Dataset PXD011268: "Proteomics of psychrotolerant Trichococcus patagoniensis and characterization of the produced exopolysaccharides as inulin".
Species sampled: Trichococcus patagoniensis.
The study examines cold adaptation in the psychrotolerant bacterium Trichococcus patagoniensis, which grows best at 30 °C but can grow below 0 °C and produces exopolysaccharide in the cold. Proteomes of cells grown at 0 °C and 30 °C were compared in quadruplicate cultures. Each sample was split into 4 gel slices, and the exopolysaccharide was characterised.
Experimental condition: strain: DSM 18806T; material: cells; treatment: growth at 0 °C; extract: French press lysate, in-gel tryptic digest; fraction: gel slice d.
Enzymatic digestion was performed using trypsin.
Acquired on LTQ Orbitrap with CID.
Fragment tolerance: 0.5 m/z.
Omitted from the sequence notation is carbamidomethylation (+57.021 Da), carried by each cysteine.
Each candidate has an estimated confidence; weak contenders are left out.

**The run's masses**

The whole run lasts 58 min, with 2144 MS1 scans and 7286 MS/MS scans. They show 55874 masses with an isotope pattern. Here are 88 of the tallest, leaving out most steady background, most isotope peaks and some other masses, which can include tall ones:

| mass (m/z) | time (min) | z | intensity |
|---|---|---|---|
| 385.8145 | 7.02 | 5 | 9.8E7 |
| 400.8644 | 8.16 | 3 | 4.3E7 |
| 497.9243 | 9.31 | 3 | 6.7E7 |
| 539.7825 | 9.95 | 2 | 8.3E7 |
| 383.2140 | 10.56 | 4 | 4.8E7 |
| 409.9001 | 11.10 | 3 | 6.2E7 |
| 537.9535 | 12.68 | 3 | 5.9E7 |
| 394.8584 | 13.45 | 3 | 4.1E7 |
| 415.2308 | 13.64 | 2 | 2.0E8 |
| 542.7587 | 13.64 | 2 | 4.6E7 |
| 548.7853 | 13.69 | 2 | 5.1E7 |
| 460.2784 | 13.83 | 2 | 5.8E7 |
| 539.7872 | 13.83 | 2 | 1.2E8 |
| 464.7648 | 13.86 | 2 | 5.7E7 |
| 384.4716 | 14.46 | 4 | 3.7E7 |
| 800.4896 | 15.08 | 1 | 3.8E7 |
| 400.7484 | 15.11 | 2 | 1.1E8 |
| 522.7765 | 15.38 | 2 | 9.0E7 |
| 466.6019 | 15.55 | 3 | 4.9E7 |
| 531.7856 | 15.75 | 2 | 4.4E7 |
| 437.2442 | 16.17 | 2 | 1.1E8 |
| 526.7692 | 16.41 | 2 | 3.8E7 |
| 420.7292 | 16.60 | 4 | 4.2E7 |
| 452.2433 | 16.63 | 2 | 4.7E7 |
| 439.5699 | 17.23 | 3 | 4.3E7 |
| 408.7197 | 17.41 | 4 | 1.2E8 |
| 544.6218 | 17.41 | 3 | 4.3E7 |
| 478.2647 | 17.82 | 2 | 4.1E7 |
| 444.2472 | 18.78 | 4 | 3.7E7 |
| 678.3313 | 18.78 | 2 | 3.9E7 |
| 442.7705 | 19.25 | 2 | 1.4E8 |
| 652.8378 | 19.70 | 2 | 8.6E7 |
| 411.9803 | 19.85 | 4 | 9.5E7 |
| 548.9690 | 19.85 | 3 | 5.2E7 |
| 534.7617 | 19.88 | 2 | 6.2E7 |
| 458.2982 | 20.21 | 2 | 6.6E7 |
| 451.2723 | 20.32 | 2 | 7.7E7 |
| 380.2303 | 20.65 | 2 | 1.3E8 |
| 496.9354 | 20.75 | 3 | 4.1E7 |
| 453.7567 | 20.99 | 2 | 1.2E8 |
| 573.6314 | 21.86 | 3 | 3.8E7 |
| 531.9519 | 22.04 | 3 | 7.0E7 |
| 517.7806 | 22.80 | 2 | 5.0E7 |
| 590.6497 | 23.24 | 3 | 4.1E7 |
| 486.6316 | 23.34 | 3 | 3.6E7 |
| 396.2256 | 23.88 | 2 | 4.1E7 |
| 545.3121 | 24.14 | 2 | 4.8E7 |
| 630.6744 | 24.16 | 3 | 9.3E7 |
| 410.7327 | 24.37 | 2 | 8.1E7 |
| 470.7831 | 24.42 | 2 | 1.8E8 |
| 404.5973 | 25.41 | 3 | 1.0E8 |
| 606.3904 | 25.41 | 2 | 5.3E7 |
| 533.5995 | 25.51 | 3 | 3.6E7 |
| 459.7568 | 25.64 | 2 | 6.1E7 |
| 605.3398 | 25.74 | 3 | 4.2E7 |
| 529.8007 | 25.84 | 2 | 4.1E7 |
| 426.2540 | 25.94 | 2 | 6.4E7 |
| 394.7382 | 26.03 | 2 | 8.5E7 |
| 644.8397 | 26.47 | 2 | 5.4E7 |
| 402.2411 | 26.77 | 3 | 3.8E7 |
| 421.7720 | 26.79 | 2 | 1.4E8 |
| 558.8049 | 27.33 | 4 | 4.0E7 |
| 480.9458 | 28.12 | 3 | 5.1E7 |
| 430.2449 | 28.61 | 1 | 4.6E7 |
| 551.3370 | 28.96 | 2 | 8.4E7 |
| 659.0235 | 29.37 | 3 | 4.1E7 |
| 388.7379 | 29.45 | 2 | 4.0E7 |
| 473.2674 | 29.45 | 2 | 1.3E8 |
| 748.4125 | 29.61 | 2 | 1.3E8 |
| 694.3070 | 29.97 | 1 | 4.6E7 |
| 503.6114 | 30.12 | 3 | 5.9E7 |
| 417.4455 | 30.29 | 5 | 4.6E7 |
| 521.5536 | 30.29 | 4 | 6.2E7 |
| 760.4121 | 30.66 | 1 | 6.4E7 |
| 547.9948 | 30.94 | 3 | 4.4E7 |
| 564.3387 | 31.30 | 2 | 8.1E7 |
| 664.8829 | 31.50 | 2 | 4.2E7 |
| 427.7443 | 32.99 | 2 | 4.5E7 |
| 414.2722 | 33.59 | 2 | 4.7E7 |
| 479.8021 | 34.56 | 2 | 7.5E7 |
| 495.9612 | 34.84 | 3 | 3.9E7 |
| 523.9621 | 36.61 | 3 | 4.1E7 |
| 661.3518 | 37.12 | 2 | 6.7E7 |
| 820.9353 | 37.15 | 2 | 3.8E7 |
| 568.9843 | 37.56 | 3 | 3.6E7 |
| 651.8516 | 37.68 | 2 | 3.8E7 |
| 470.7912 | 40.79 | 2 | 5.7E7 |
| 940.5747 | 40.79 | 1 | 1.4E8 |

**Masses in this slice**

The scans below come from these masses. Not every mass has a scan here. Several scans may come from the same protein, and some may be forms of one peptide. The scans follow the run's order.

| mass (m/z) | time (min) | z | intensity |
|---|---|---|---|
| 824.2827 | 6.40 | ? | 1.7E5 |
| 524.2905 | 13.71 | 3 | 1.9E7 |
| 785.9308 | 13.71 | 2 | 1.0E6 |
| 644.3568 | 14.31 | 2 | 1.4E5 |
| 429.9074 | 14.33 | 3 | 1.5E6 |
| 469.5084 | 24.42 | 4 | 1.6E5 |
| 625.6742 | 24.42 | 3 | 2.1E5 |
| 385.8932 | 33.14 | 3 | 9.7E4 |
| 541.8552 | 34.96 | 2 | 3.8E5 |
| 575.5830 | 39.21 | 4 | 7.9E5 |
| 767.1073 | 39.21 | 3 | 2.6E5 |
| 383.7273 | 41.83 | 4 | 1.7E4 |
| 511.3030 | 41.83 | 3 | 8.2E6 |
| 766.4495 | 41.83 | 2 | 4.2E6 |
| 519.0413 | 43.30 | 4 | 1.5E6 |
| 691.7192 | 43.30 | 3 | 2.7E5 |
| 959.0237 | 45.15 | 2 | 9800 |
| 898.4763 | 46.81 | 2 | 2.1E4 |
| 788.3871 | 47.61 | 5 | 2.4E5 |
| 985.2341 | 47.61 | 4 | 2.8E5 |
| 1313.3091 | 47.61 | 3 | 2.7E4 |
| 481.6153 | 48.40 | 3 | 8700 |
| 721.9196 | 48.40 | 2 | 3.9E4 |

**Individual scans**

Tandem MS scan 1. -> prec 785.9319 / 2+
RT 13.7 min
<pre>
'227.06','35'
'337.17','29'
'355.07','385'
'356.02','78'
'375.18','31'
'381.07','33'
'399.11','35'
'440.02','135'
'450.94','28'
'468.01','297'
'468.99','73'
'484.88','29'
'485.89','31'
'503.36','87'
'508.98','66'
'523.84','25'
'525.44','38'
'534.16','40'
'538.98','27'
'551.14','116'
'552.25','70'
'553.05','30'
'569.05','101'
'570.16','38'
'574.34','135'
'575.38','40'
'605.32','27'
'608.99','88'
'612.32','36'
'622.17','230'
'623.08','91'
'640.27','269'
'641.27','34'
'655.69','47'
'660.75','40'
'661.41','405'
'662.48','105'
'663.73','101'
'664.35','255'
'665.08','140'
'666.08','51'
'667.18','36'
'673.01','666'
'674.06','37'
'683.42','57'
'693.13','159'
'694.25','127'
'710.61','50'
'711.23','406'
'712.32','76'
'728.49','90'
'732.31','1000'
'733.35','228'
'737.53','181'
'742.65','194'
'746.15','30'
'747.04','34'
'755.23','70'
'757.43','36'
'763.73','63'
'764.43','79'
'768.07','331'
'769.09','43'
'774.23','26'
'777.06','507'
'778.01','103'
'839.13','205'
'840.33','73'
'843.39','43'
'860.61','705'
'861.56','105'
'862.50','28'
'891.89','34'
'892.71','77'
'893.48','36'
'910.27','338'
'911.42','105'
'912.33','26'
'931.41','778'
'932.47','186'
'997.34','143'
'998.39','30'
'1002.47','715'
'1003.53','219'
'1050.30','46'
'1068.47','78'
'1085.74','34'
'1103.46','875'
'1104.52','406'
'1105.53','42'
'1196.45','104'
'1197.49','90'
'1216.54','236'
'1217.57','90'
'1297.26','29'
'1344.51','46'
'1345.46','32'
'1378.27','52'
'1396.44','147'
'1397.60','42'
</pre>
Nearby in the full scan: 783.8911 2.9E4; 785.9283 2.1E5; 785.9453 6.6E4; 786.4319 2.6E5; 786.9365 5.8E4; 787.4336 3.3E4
Ion assignments: 227.06 (b2), 337.17 (b3-H2O), 355.07 (b3), 356.02 (b3 M+1), 375.18 (y3), 440.02 (a4), 468.01 (b4), 468.99 (b4 M+1), 503.36 (y4), 551.14 (b5-H2O), 569.05 (b5), 570.16 (b5 M+1), 574.34 (y5), 575.38 (y5 M+1), 608.99 (y12^2), 612.32 (a6), 622.17 (b6-H2O), 640.27 (b6), 641.27 (b6 M+1), 661.41 (y6), 662.48 (y6 M+1), 673.01 (y13^2), 693.13 (b7-H2O), 711.23 (b7), 712.32 (b7 M+1), 728.49 (y14-H2O^2), 732.31 (y7), 733.35 (y7 M+1), 737.53 (y14^2), 777.06 (precursor-H2O^2), 839.13 (b8), 840.33 (b8 M+1), 843.39 (y8-NH3), 860.61 (y8), 861.56 (y8 M+1), 910.27 (b9), 911.42 (b9 M+1), 931.41 (y9), 932.47 (y9 M+1), 997.34 (b10), 998.39 (b10 M+1), 1002.47 (y10), 1003.53 (y10 M+1), 1050.30 (b11-H2O), 1068.47 (b11), 1103.46 (y11), 1104.52 (y11 M+1), 1196.45 (b12), 1197.49 (b12 M+1), 1216.54 (y12), 1217.57 (y12 M+1), 1344.51 (y13), 1345.46 (y13 M+1), 1396.44 (b14), 1397.60 (b14 M+1)
Suggested sequence: PEQITAAKASAQTVR
Certainty: 99%
Close rivals: n/a
Protein: Large ribosomal subunit protein uL22 (rplV, A0A2T5IP96)

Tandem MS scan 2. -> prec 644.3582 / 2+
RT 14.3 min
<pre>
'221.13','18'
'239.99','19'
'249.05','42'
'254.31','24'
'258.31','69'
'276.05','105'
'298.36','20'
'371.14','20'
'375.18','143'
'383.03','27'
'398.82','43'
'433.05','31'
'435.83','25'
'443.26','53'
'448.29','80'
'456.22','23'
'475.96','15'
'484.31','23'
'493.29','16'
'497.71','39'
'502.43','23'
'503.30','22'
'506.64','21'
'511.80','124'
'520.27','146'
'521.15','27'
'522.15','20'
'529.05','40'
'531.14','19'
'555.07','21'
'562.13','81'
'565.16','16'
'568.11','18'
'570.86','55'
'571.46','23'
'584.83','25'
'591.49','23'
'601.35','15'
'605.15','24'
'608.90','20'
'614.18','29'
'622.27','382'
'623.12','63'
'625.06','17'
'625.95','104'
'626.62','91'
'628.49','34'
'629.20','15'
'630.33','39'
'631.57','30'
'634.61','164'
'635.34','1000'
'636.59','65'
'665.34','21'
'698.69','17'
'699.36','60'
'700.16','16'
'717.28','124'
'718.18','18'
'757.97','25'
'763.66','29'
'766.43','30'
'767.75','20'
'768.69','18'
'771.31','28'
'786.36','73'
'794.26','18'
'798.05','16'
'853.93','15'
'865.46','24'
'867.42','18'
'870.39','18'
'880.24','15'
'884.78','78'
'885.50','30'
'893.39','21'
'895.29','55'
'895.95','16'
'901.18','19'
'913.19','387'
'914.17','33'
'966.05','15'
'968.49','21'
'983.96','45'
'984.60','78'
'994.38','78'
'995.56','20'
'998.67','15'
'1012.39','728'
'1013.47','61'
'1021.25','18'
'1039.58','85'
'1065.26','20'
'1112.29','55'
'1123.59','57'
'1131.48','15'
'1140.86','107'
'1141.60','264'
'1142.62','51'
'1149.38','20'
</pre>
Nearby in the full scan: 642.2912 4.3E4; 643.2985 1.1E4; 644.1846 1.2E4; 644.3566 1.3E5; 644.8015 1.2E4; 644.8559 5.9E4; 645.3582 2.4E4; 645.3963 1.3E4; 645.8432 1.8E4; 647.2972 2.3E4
Ion assignments: 249.05 (b2), 276.05 (y2), 375.18 (y3), 448.29 (b9-H2O^2), 456.22 (y4-H2O), 484.31 (b4-H2O), 520.27 (y10^2), 630.33 (b6), 635.34 (precursor-H2O^2), 699.36 (b7-H2O), 717.28 (b7), 718.18 (b7 M+1), 913.19 (b9), 914.17 (b9 M+1), 1012.39 (b10), 1013.47 (b10 M+1), 1039.58 (y10), 1140.86 (y11), 1141.60 (b11), 1142.62 (b11 M+1)
Suggested sequence: FTPRGASPVVEK
Certainty: 99%
Close rivals: n/a
Protein: Large ribosomal subunit protein uL22 (rplV, A0A2T5IP96)

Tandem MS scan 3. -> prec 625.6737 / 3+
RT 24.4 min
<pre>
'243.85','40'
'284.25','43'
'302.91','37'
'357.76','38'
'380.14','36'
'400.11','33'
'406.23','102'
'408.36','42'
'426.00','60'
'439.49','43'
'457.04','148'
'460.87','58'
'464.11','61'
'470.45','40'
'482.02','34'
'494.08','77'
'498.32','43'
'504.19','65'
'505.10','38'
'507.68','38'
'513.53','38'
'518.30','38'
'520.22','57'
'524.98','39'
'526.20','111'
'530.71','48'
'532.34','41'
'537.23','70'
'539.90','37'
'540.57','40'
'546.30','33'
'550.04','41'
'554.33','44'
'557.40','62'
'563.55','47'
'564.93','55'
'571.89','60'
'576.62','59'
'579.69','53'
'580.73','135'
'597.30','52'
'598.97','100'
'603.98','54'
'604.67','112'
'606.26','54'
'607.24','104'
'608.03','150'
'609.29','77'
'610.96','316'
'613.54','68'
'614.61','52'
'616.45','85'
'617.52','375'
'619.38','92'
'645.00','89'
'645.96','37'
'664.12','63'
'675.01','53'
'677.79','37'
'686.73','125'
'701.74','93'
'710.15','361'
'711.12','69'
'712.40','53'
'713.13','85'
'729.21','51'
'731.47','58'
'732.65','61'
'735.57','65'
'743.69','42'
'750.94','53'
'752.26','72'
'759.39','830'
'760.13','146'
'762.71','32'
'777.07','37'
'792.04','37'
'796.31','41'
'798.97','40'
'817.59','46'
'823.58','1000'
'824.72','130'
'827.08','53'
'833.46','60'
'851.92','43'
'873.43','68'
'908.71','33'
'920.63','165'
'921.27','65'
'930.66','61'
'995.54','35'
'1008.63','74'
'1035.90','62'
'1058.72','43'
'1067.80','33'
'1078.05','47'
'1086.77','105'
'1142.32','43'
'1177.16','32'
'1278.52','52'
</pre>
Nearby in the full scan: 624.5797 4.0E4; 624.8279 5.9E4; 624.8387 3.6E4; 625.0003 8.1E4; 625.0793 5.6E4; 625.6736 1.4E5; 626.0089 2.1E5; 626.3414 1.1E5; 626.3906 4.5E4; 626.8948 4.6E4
Ion assignments: 504.19 (y4), 617.52 (y10^2), 619.38 (y5), 686.73 (b12^2), 710.15 (y12^2), 759.39 (y13^2), 823.58 (y14^2), 833.46 (y7), 920.63 (y8)
Suggested sequence: TQKVALWQSTIDSNKR
Certainty: 99%
Close rivals: n/a
Protein: Glucosamine-6-phosphate deaminase (C8U37_12142, A0A2T5ICR2)

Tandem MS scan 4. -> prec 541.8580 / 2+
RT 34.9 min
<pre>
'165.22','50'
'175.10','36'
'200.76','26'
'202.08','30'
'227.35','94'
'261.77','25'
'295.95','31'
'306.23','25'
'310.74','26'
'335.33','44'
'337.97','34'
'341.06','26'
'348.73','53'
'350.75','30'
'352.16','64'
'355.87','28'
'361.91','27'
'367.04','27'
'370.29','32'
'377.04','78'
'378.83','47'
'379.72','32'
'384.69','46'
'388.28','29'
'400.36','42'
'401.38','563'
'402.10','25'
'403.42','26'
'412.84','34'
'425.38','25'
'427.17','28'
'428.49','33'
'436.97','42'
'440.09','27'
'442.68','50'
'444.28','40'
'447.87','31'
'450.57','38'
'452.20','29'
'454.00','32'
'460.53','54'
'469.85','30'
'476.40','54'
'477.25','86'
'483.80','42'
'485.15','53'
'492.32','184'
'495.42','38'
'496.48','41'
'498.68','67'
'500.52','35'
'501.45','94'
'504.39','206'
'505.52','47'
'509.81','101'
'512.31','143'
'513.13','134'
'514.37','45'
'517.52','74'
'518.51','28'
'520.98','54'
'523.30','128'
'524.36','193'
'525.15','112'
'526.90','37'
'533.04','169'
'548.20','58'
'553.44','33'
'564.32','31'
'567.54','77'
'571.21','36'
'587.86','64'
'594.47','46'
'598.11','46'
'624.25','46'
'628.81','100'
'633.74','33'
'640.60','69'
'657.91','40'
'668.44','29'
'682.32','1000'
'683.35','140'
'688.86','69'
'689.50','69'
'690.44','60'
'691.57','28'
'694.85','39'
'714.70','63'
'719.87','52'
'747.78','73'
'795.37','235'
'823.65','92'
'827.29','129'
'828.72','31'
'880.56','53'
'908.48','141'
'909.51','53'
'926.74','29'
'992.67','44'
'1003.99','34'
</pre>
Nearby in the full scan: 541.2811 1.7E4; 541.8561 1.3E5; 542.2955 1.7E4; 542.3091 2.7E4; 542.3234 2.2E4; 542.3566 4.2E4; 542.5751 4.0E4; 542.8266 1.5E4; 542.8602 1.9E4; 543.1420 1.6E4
Ion assignments: 175.10 (y1), 352.16 (b3-NH3), 401.38 (y3), 492.32 (y8^2), 533.04 (precursor-H2O^2), 682.32 (b6), 683.35 (b6 M+1), 795.37 (b7), 827.29 (y7), 908.48 (b8), 909.51 (b8 M+1)
Suggested sequence: VRLVVDLIR
Certainty: 99%
Close rivals: n/a
Protein: Large ribosomal subunit protein uL22 (rplV, A0A2T5IP96)

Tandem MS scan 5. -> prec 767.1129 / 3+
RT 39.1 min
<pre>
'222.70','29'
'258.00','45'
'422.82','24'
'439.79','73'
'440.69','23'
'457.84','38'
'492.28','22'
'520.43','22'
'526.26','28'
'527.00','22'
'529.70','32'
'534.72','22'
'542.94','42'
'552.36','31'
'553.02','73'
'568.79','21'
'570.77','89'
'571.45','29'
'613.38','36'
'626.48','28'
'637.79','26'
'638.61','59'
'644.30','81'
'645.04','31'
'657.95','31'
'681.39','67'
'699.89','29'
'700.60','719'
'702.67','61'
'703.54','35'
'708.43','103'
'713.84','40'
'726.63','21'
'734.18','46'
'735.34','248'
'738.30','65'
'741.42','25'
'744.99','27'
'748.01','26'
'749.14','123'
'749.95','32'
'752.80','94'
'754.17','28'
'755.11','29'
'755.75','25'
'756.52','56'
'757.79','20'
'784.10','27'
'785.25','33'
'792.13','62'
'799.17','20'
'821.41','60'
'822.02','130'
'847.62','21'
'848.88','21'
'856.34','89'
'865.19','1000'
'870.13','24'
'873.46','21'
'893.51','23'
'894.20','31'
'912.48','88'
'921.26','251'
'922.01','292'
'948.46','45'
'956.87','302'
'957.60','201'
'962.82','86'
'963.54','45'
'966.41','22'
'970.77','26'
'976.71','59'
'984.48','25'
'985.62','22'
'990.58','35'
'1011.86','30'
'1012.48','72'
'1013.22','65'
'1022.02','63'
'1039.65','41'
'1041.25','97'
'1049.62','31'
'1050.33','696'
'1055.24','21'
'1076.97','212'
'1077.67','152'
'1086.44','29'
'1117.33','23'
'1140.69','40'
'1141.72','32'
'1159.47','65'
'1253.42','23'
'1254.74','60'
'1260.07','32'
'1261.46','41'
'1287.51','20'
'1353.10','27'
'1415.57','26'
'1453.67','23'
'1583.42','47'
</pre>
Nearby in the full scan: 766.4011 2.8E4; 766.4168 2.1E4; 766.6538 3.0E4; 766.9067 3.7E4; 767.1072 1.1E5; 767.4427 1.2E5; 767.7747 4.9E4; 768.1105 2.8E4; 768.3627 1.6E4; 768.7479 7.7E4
Ion assignments: 570.77 (y11^2), 644.30 (y12^2), 700.60 (y20^3), 708.43 (y13^2), 865.19 (y16^2 or b17^2), 912.48 (y17-H2O^2), 922.01 (y17^2), 956.87 (y18^2), 962.82 (b19^2), 1039.65 (y10), 1041.25 (y20-H2O^2), 1050.33 (y20^2), 1076.97 (b21^2), 1140.69 (y11)
Suggested sequence: SIGEAISILKFTPRGASPVVEK
Certainty: 99%
Close rivals: n/a
Protein: Large ribosomal subunit protein uL22 (rplV, A0A2T5IP96)

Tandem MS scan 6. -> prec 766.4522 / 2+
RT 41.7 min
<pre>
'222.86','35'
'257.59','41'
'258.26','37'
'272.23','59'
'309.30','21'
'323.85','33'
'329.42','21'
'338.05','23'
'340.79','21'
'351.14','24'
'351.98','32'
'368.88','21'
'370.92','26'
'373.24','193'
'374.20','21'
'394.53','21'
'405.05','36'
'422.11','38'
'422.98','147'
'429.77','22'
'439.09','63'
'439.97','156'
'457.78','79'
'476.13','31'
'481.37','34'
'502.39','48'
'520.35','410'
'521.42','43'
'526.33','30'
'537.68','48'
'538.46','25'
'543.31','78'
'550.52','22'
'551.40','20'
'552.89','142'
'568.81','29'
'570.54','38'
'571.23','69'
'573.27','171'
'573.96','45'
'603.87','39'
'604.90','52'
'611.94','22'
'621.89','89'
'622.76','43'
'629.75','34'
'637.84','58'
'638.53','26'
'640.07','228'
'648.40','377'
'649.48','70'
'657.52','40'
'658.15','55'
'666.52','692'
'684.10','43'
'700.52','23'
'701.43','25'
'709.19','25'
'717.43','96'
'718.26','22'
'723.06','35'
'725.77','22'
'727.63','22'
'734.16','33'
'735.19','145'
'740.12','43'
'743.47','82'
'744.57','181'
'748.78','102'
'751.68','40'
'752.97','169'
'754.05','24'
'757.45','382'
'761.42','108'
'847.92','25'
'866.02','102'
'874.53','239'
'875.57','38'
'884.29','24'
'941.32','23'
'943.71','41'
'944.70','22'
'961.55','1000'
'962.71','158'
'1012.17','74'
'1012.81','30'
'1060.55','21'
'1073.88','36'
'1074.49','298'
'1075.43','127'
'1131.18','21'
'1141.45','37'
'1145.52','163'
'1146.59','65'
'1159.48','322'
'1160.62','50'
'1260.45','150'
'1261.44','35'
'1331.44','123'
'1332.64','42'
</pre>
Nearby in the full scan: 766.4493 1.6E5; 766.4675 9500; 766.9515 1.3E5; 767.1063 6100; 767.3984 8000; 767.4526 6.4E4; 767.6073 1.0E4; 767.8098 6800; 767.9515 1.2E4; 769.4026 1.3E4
Compared with scan 5, this peptide measures about 767.43 Da lighter. Shifted by that mass, divided by the ion's charge: that scan's y10 to 272.23 (y2 here), y11 to 373.24 (y3 here), y18^2 to 573.27 (y10^2 here), y20^2 to 666.52 (y12^2 here).
Ion assignments: 258.26 (b3), 272.23 (y2), 373.24 (y3), 374.20 (y3 M+1), 439.97 (b5-H2O), 520.35 (y4), 521.42 (y4 M+1), 543.31 (a6), 571.23 (b6), 573.27 (y10^2), 648.40 (y5), 649.48 (y5 M+1), 658.15 (b7), 666.52 (y12^2), 743.47 (y6-H2O or a8), 757.45 (precursor-H2O^2), 761.42 (y6), 874.53 (y7), 875.57 (y7 M+1), 961.55 (y8), 962.71 (y8 M+1), 1074.49 (y9), 1075.43 (y9 M+1), 1145.52 (y10), 1146.59 (y10 M+1), 1159.48 (b11), 1160.62 (b11 M+1), 1260.45 (b12), 1261.44 (b12 M+1), 1331.44 (y12), 1332.64 (y12 M+1)
Suggested sequence: SIGEAISILKFTPR
Certainty: 99%
Close rivals: n/a
Protein: Large ribosomal subunit protein uL22 (rplV, A0A2T5IP96)

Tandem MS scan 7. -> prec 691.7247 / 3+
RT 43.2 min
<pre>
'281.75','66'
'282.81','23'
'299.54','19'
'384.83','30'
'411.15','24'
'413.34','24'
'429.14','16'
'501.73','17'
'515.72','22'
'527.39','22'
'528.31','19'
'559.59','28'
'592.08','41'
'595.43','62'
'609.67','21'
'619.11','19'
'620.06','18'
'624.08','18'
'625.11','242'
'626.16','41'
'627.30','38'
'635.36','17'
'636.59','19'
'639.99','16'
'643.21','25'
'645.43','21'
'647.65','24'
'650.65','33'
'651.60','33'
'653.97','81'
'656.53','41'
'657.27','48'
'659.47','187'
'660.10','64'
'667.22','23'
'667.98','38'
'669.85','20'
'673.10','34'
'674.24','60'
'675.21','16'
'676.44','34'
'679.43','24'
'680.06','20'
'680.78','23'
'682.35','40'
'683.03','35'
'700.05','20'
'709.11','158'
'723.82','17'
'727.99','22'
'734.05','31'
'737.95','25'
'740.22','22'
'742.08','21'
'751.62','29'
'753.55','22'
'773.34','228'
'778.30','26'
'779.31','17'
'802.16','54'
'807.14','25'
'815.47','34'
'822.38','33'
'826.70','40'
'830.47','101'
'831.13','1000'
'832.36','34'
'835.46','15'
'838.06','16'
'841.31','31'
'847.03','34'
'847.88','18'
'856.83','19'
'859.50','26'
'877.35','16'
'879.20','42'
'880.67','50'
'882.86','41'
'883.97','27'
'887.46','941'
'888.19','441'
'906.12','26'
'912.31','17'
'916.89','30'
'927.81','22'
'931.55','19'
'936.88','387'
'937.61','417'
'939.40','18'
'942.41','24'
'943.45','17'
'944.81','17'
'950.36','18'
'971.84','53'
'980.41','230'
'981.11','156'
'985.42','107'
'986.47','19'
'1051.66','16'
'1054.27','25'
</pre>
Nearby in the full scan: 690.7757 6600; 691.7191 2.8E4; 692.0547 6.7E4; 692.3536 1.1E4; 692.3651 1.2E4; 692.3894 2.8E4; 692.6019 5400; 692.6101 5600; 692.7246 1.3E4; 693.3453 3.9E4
Ion assignments: 413.34 (b4), 625.11 (y16^3), 657.27 (b6), 659.47 (y11^2), 709.11 (y12^2), 773.34 (y13^2), 831.13 (y14^2), 887.46 (y15^2), 936.88 (y16^2), 980.41 (y17^2)
Suggested sequence: LSVIDEVQSTTTHFVLKR
Certainty: 99%
Close rivals: n/a
Protein: AsnC family transcriptional regulator (C8U37_103101, A0A2T5IPG7)

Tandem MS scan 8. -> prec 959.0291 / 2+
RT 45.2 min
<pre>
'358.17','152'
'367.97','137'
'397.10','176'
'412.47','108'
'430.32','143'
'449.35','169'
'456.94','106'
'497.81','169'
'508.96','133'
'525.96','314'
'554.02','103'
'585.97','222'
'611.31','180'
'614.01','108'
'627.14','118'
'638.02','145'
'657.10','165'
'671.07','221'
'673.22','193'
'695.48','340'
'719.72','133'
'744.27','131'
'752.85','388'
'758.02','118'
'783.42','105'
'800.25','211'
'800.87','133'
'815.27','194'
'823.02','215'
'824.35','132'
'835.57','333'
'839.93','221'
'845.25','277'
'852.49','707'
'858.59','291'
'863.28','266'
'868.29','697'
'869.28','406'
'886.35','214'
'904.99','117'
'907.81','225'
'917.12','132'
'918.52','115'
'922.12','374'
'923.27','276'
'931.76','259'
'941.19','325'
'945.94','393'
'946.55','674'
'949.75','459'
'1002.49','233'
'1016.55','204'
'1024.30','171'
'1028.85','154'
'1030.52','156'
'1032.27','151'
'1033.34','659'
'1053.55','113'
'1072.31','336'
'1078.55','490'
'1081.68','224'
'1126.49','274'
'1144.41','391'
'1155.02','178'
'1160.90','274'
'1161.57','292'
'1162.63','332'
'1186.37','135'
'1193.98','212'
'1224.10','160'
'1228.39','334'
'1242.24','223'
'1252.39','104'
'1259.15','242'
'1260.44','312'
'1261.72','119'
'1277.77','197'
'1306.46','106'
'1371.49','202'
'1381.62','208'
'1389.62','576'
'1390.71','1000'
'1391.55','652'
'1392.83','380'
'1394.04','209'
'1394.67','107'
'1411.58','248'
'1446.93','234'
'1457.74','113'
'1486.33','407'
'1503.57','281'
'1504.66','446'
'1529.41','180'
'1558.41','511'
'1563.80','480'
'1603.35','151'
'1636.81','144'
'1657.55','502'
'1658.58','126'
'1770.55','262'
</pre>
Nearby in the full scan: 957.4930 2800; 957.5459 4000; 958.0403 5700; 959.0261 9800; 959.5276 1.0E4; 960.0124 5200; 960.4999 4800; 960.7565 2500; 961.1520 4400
Against scan 7, the neutral mass is about 156.11 Da lighter. Shared peaks include scan 7's b6. Moved by the same mass, divided by the ion's charge: scan 7's y13^2 to 695.48 (y12^2 here), y14^2 to 752.85 (y13^2 here).
Ion assignments: 657.10 (b6), 695.48 (y12^2), 744.27 (y6), 752.85 (y13^2), 845.25 (y7), 946.55 (y8), 949.75 (precursor-H2O^2), 1033.34 (y9), 1072.31 (b10), 1161.57 (y10), 1260.44 (y11), 1371.49 (y12-H2O), 1389.62 (y12), 1411.58 (b13), 1504.66 (y13), 1558.41 (b14), 1657.55 (b15), 1658.58 (b15 M+1), 1770.55 (b16)
Suggested sequence: LSVIDEVQSTTTHFVLK
Certainty: 99%
Close rivals: n/a
Protein: AsnC family transcriptional regulator (C8U37_103101, A0A2T5IPG7)

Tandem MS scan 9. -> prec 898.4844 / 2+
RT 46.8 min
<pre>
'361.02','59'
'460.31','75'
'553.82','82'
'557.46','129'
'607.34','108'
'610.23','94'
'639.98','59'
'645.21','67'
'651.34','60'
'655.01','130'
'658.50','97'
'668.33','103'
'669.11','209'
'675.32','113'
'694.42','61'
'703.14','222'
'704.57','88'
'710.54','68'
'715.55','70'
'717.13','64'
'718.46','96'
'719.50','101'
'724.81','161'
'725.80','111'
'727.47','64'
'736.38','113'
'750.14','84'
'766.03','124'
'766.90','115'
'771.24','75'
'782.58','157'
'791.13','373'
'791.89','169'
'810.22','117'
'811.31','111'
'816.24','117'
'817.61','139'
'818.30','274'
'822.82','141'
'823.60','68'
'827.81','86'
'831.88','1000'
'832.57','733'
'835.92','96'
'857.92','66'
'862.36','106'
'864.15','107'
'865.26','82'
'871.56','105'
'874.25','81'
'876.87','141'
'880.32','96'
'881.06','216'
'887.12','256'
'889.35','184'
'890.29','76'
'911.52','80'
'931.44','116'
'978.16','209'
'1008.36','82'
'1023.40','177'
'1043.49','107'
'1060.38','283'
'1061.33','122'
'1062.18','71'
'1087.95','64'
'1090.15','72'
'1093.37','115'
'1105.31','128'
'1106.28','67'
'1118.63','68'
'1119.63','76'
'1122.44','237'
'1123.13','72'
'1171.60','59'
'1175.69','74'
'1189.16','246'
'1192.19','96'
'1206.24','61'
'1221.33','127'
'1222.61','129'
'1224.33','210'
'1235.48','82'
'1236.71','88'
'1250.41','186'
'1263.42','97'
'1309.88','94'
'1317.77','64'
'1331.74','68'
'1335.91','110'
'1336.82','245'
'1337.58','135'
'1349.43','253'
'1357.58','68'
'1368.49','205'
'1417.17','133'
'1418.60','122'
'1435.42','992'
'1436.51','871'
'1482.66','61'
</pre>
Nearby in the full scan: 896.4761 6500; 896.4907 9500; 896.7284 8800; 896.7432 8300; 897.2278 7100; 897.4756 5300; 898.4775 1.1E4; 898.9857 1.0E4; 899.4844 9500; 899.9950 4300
Ion assignments: 361.02 (y3), 460.31 (y4), 703.14 (b6), 791.13 (y13^2), 818.30 (b7), 831.88 (b14^2), 889.35 (precursor-H2O^2), 931.44 (b8), 978.16 (y8), 1060.38 (b9), 1061.33 (b9 M+1), 1093.37 (y9), 1221.33 (y10), 1368.49 (y11), 1418.60 (b12-NH3), 1435.42 (b12), 1436.51 (b12 M+1), 1482.66 (y12)
Suggested sequence: TIVNFKDIEEFVKVD
Certainty: 99%
Close rivals: n/a
Protein: DUF2187 domain-containing protein (C8U37_10981, A0A2T5IKG1)

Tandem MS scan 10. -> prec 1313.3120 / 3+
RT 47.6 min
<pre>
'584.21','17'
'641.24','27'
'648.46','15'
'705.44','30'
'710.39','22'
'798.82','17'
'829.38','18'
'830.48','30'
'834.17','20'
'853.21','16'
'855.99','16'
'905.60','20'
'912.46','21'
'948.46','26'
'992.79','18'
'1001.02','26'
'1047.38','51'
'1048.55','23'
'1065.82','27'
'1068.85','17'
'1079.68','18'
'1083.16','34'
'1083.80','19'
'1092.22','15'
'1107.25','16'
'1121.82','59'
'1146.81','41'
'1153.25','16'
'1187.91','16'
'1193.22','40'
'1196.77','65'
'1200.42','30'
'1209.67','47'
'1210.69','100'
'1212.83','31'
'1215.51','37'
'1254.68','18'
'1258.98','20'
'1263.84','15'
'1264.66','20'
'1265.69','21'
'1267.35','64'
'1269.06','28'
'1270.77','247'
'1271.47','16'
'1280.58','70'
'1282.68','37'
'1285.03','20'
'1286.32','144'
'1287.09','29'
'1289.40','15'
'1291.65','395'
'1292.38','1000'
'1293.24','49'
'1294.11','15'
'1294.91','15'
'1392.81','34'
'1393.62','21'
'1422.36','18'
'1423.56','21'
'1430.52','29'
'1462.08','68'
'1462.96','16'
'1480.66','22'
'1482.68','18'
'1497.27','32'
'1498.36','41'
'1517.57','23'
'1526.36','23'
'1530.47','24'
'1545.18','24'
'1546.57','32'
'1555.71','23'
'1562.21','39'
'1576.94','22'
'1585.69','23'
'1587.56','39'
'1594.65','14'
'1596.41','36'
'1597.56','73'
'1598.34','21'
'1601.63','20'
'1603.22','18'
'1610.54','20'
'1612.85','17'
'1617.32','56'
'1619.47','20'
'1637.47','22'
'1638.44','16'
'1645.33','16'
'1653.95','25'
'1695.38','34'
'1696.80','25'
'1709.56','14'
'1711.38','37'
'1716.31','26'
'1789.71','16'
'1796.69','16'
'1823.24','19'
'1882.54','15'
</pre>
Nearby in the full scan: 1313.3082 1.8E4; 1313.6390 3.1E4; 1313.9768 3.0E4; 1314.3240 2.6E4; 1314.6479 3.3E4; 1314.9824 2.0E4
Ion assignments: 834.17 (y7), 1047.38 (y9), 1048.55 (y9 M+1), 1121.82 (b20^2), 1210.69 (y10), 1267.35 (b12), 1430.52 (b13), 1596.41 (y14), 1617.32 (b29^2)
Suggested sequence: VLM[Oxidation]SAIANAEHNYDLDIENLVVSEAYVNEGPTM[Oxidation]KR
Certainty: 99%
Close rivals: n/a
Protein: Large ribosomal subunit protein uL22 (rplV, A0A2T5IP96)

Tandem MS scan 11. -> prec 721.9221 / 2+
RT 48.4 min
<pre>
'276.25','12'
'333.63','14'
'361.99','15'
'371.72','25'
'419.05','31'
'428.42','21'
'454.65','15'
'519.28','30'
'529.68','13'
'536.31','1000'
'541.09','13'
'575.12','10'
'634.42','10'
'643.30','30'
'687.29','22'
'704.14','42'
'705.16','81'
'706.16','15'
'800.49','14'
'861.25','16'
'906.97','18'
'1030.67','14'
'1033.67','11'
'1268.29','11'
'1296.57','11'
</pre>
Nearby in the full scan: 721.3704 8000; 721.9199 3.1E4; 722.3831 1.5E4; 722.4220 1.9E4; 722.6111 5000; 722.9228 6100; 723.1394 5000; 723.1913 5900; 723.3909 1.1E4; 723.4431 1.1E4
Ion assignments: 428.42 (y4)
Suggested sequence: LSVLSELCLPLAK
Certainty: 90%
Close rivals: n/a
Protein: Ribosomal RNA small subunit methyltransferase G (rsmG, A0A2T5IID8)

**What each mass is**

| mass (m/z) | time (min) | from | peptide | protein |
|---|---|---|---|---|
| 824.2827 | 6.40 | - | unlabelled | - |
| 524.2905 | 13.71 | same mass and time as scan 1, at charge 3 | PEQITAAKASAQTVR | rplV |
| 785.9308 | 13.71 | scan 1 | PEQITAAKASAQTVR | rplV |
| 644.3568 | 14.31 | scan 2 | FTPRGASPVVEK | rplV |
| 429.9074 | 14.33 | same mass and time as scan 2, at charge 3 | FTPRGASPVVEK | rplV |
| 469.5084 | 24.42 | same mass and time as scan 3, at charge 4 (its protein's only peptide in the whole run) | TQKVALWQSTIDSNKR | Glucosamine-6-phosphate deaminase (A0A2T5ICR2) (rests on one peptide) |
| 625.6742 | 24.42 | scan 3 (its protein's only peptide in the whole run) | TQKVALWQSTIDSNKR | Glucosamine-6-phosphate deaminase (A0A2T5ICR2) (rests on one peptide) |
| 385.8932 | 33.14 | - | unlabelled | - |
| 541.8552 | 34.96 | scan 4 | VRLVVDLIR | rplV |
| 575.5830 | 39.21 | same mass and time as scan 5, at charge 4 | SIGEAISILKFTPRGASPVVEK | rplV |
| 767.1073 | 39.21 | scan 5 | SIGEAISILKFTPRGASPVVEK | rplV |
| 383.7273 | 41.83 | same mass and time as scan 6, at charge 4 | SIGEAISILKFTPR | rplV |
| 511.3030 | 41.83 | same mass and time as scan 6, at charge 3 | SIGEAISILKFTPR | rplV |
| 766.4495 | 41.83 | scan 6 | SIGEAISILKFTPR | rplV |
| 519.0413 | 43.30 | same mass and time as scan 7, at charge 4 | LSVIDEVQSTTTHFVLKR | AsnC family transcriptional regulator (A0A2T5IPG7) |
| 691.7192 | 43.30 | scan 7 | LSVIDEVQSTTTHFVLKR | AsnC family transcriptional regulator (A0A2T5IPG7) |
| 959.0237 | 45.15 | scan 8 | LSVIDEVQSTTTHFVLK | AsnC family transcriptional regulator (A0A2T5IPG7) |
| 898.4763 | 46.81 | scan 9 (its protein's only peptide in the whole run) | TIVNFKDIEEFVKVD | DUF2187 domain-containing protein (A0A2T5IKG1) (rests on one peptide) |
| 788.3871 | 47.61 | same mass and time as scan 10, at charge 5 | VLM[Oxidation]SAIANAEHNYDLDIENLVVSEAYVNEGPTM[Oxidation]KR | rplV |
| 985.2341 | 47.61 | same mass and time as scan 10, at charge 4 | VLM[Oxidation]SAIANAEHNYDLDIENLVVSEAYVNEGPTM[Oxidation]KR | rplV |
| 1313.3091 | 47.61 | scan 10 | VLM[Oxidation]SAIANAEHNYDLDIENLVVSEAYVNEGPTM[Oxidation]KR | rplV |
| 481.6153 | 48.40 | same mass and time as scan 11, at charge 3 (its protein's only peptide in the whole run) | LSVLSELCLPLAK | rsmG (rests on one peptide) |
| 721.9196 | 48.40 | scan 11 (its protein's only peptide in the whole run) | LSVLSELCLPLAK | rsmG (rests on one peptide) |

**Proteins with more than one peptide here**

- Scans 1, 2, 4, 5, 6 and 10: 6 peptides of Large ribosomal subunit protein uL22 (rplV, A0A2T5IP96). These scans cover residues 2-16, 22-30 and 33-89 of its 118 residues.
- Scans 7 and 8: 2 peptides of AsnC family transcriptional regulator (C8U37_103101, A0A2T5IPG7). These scans cover residues 126-143 of its 164 residues.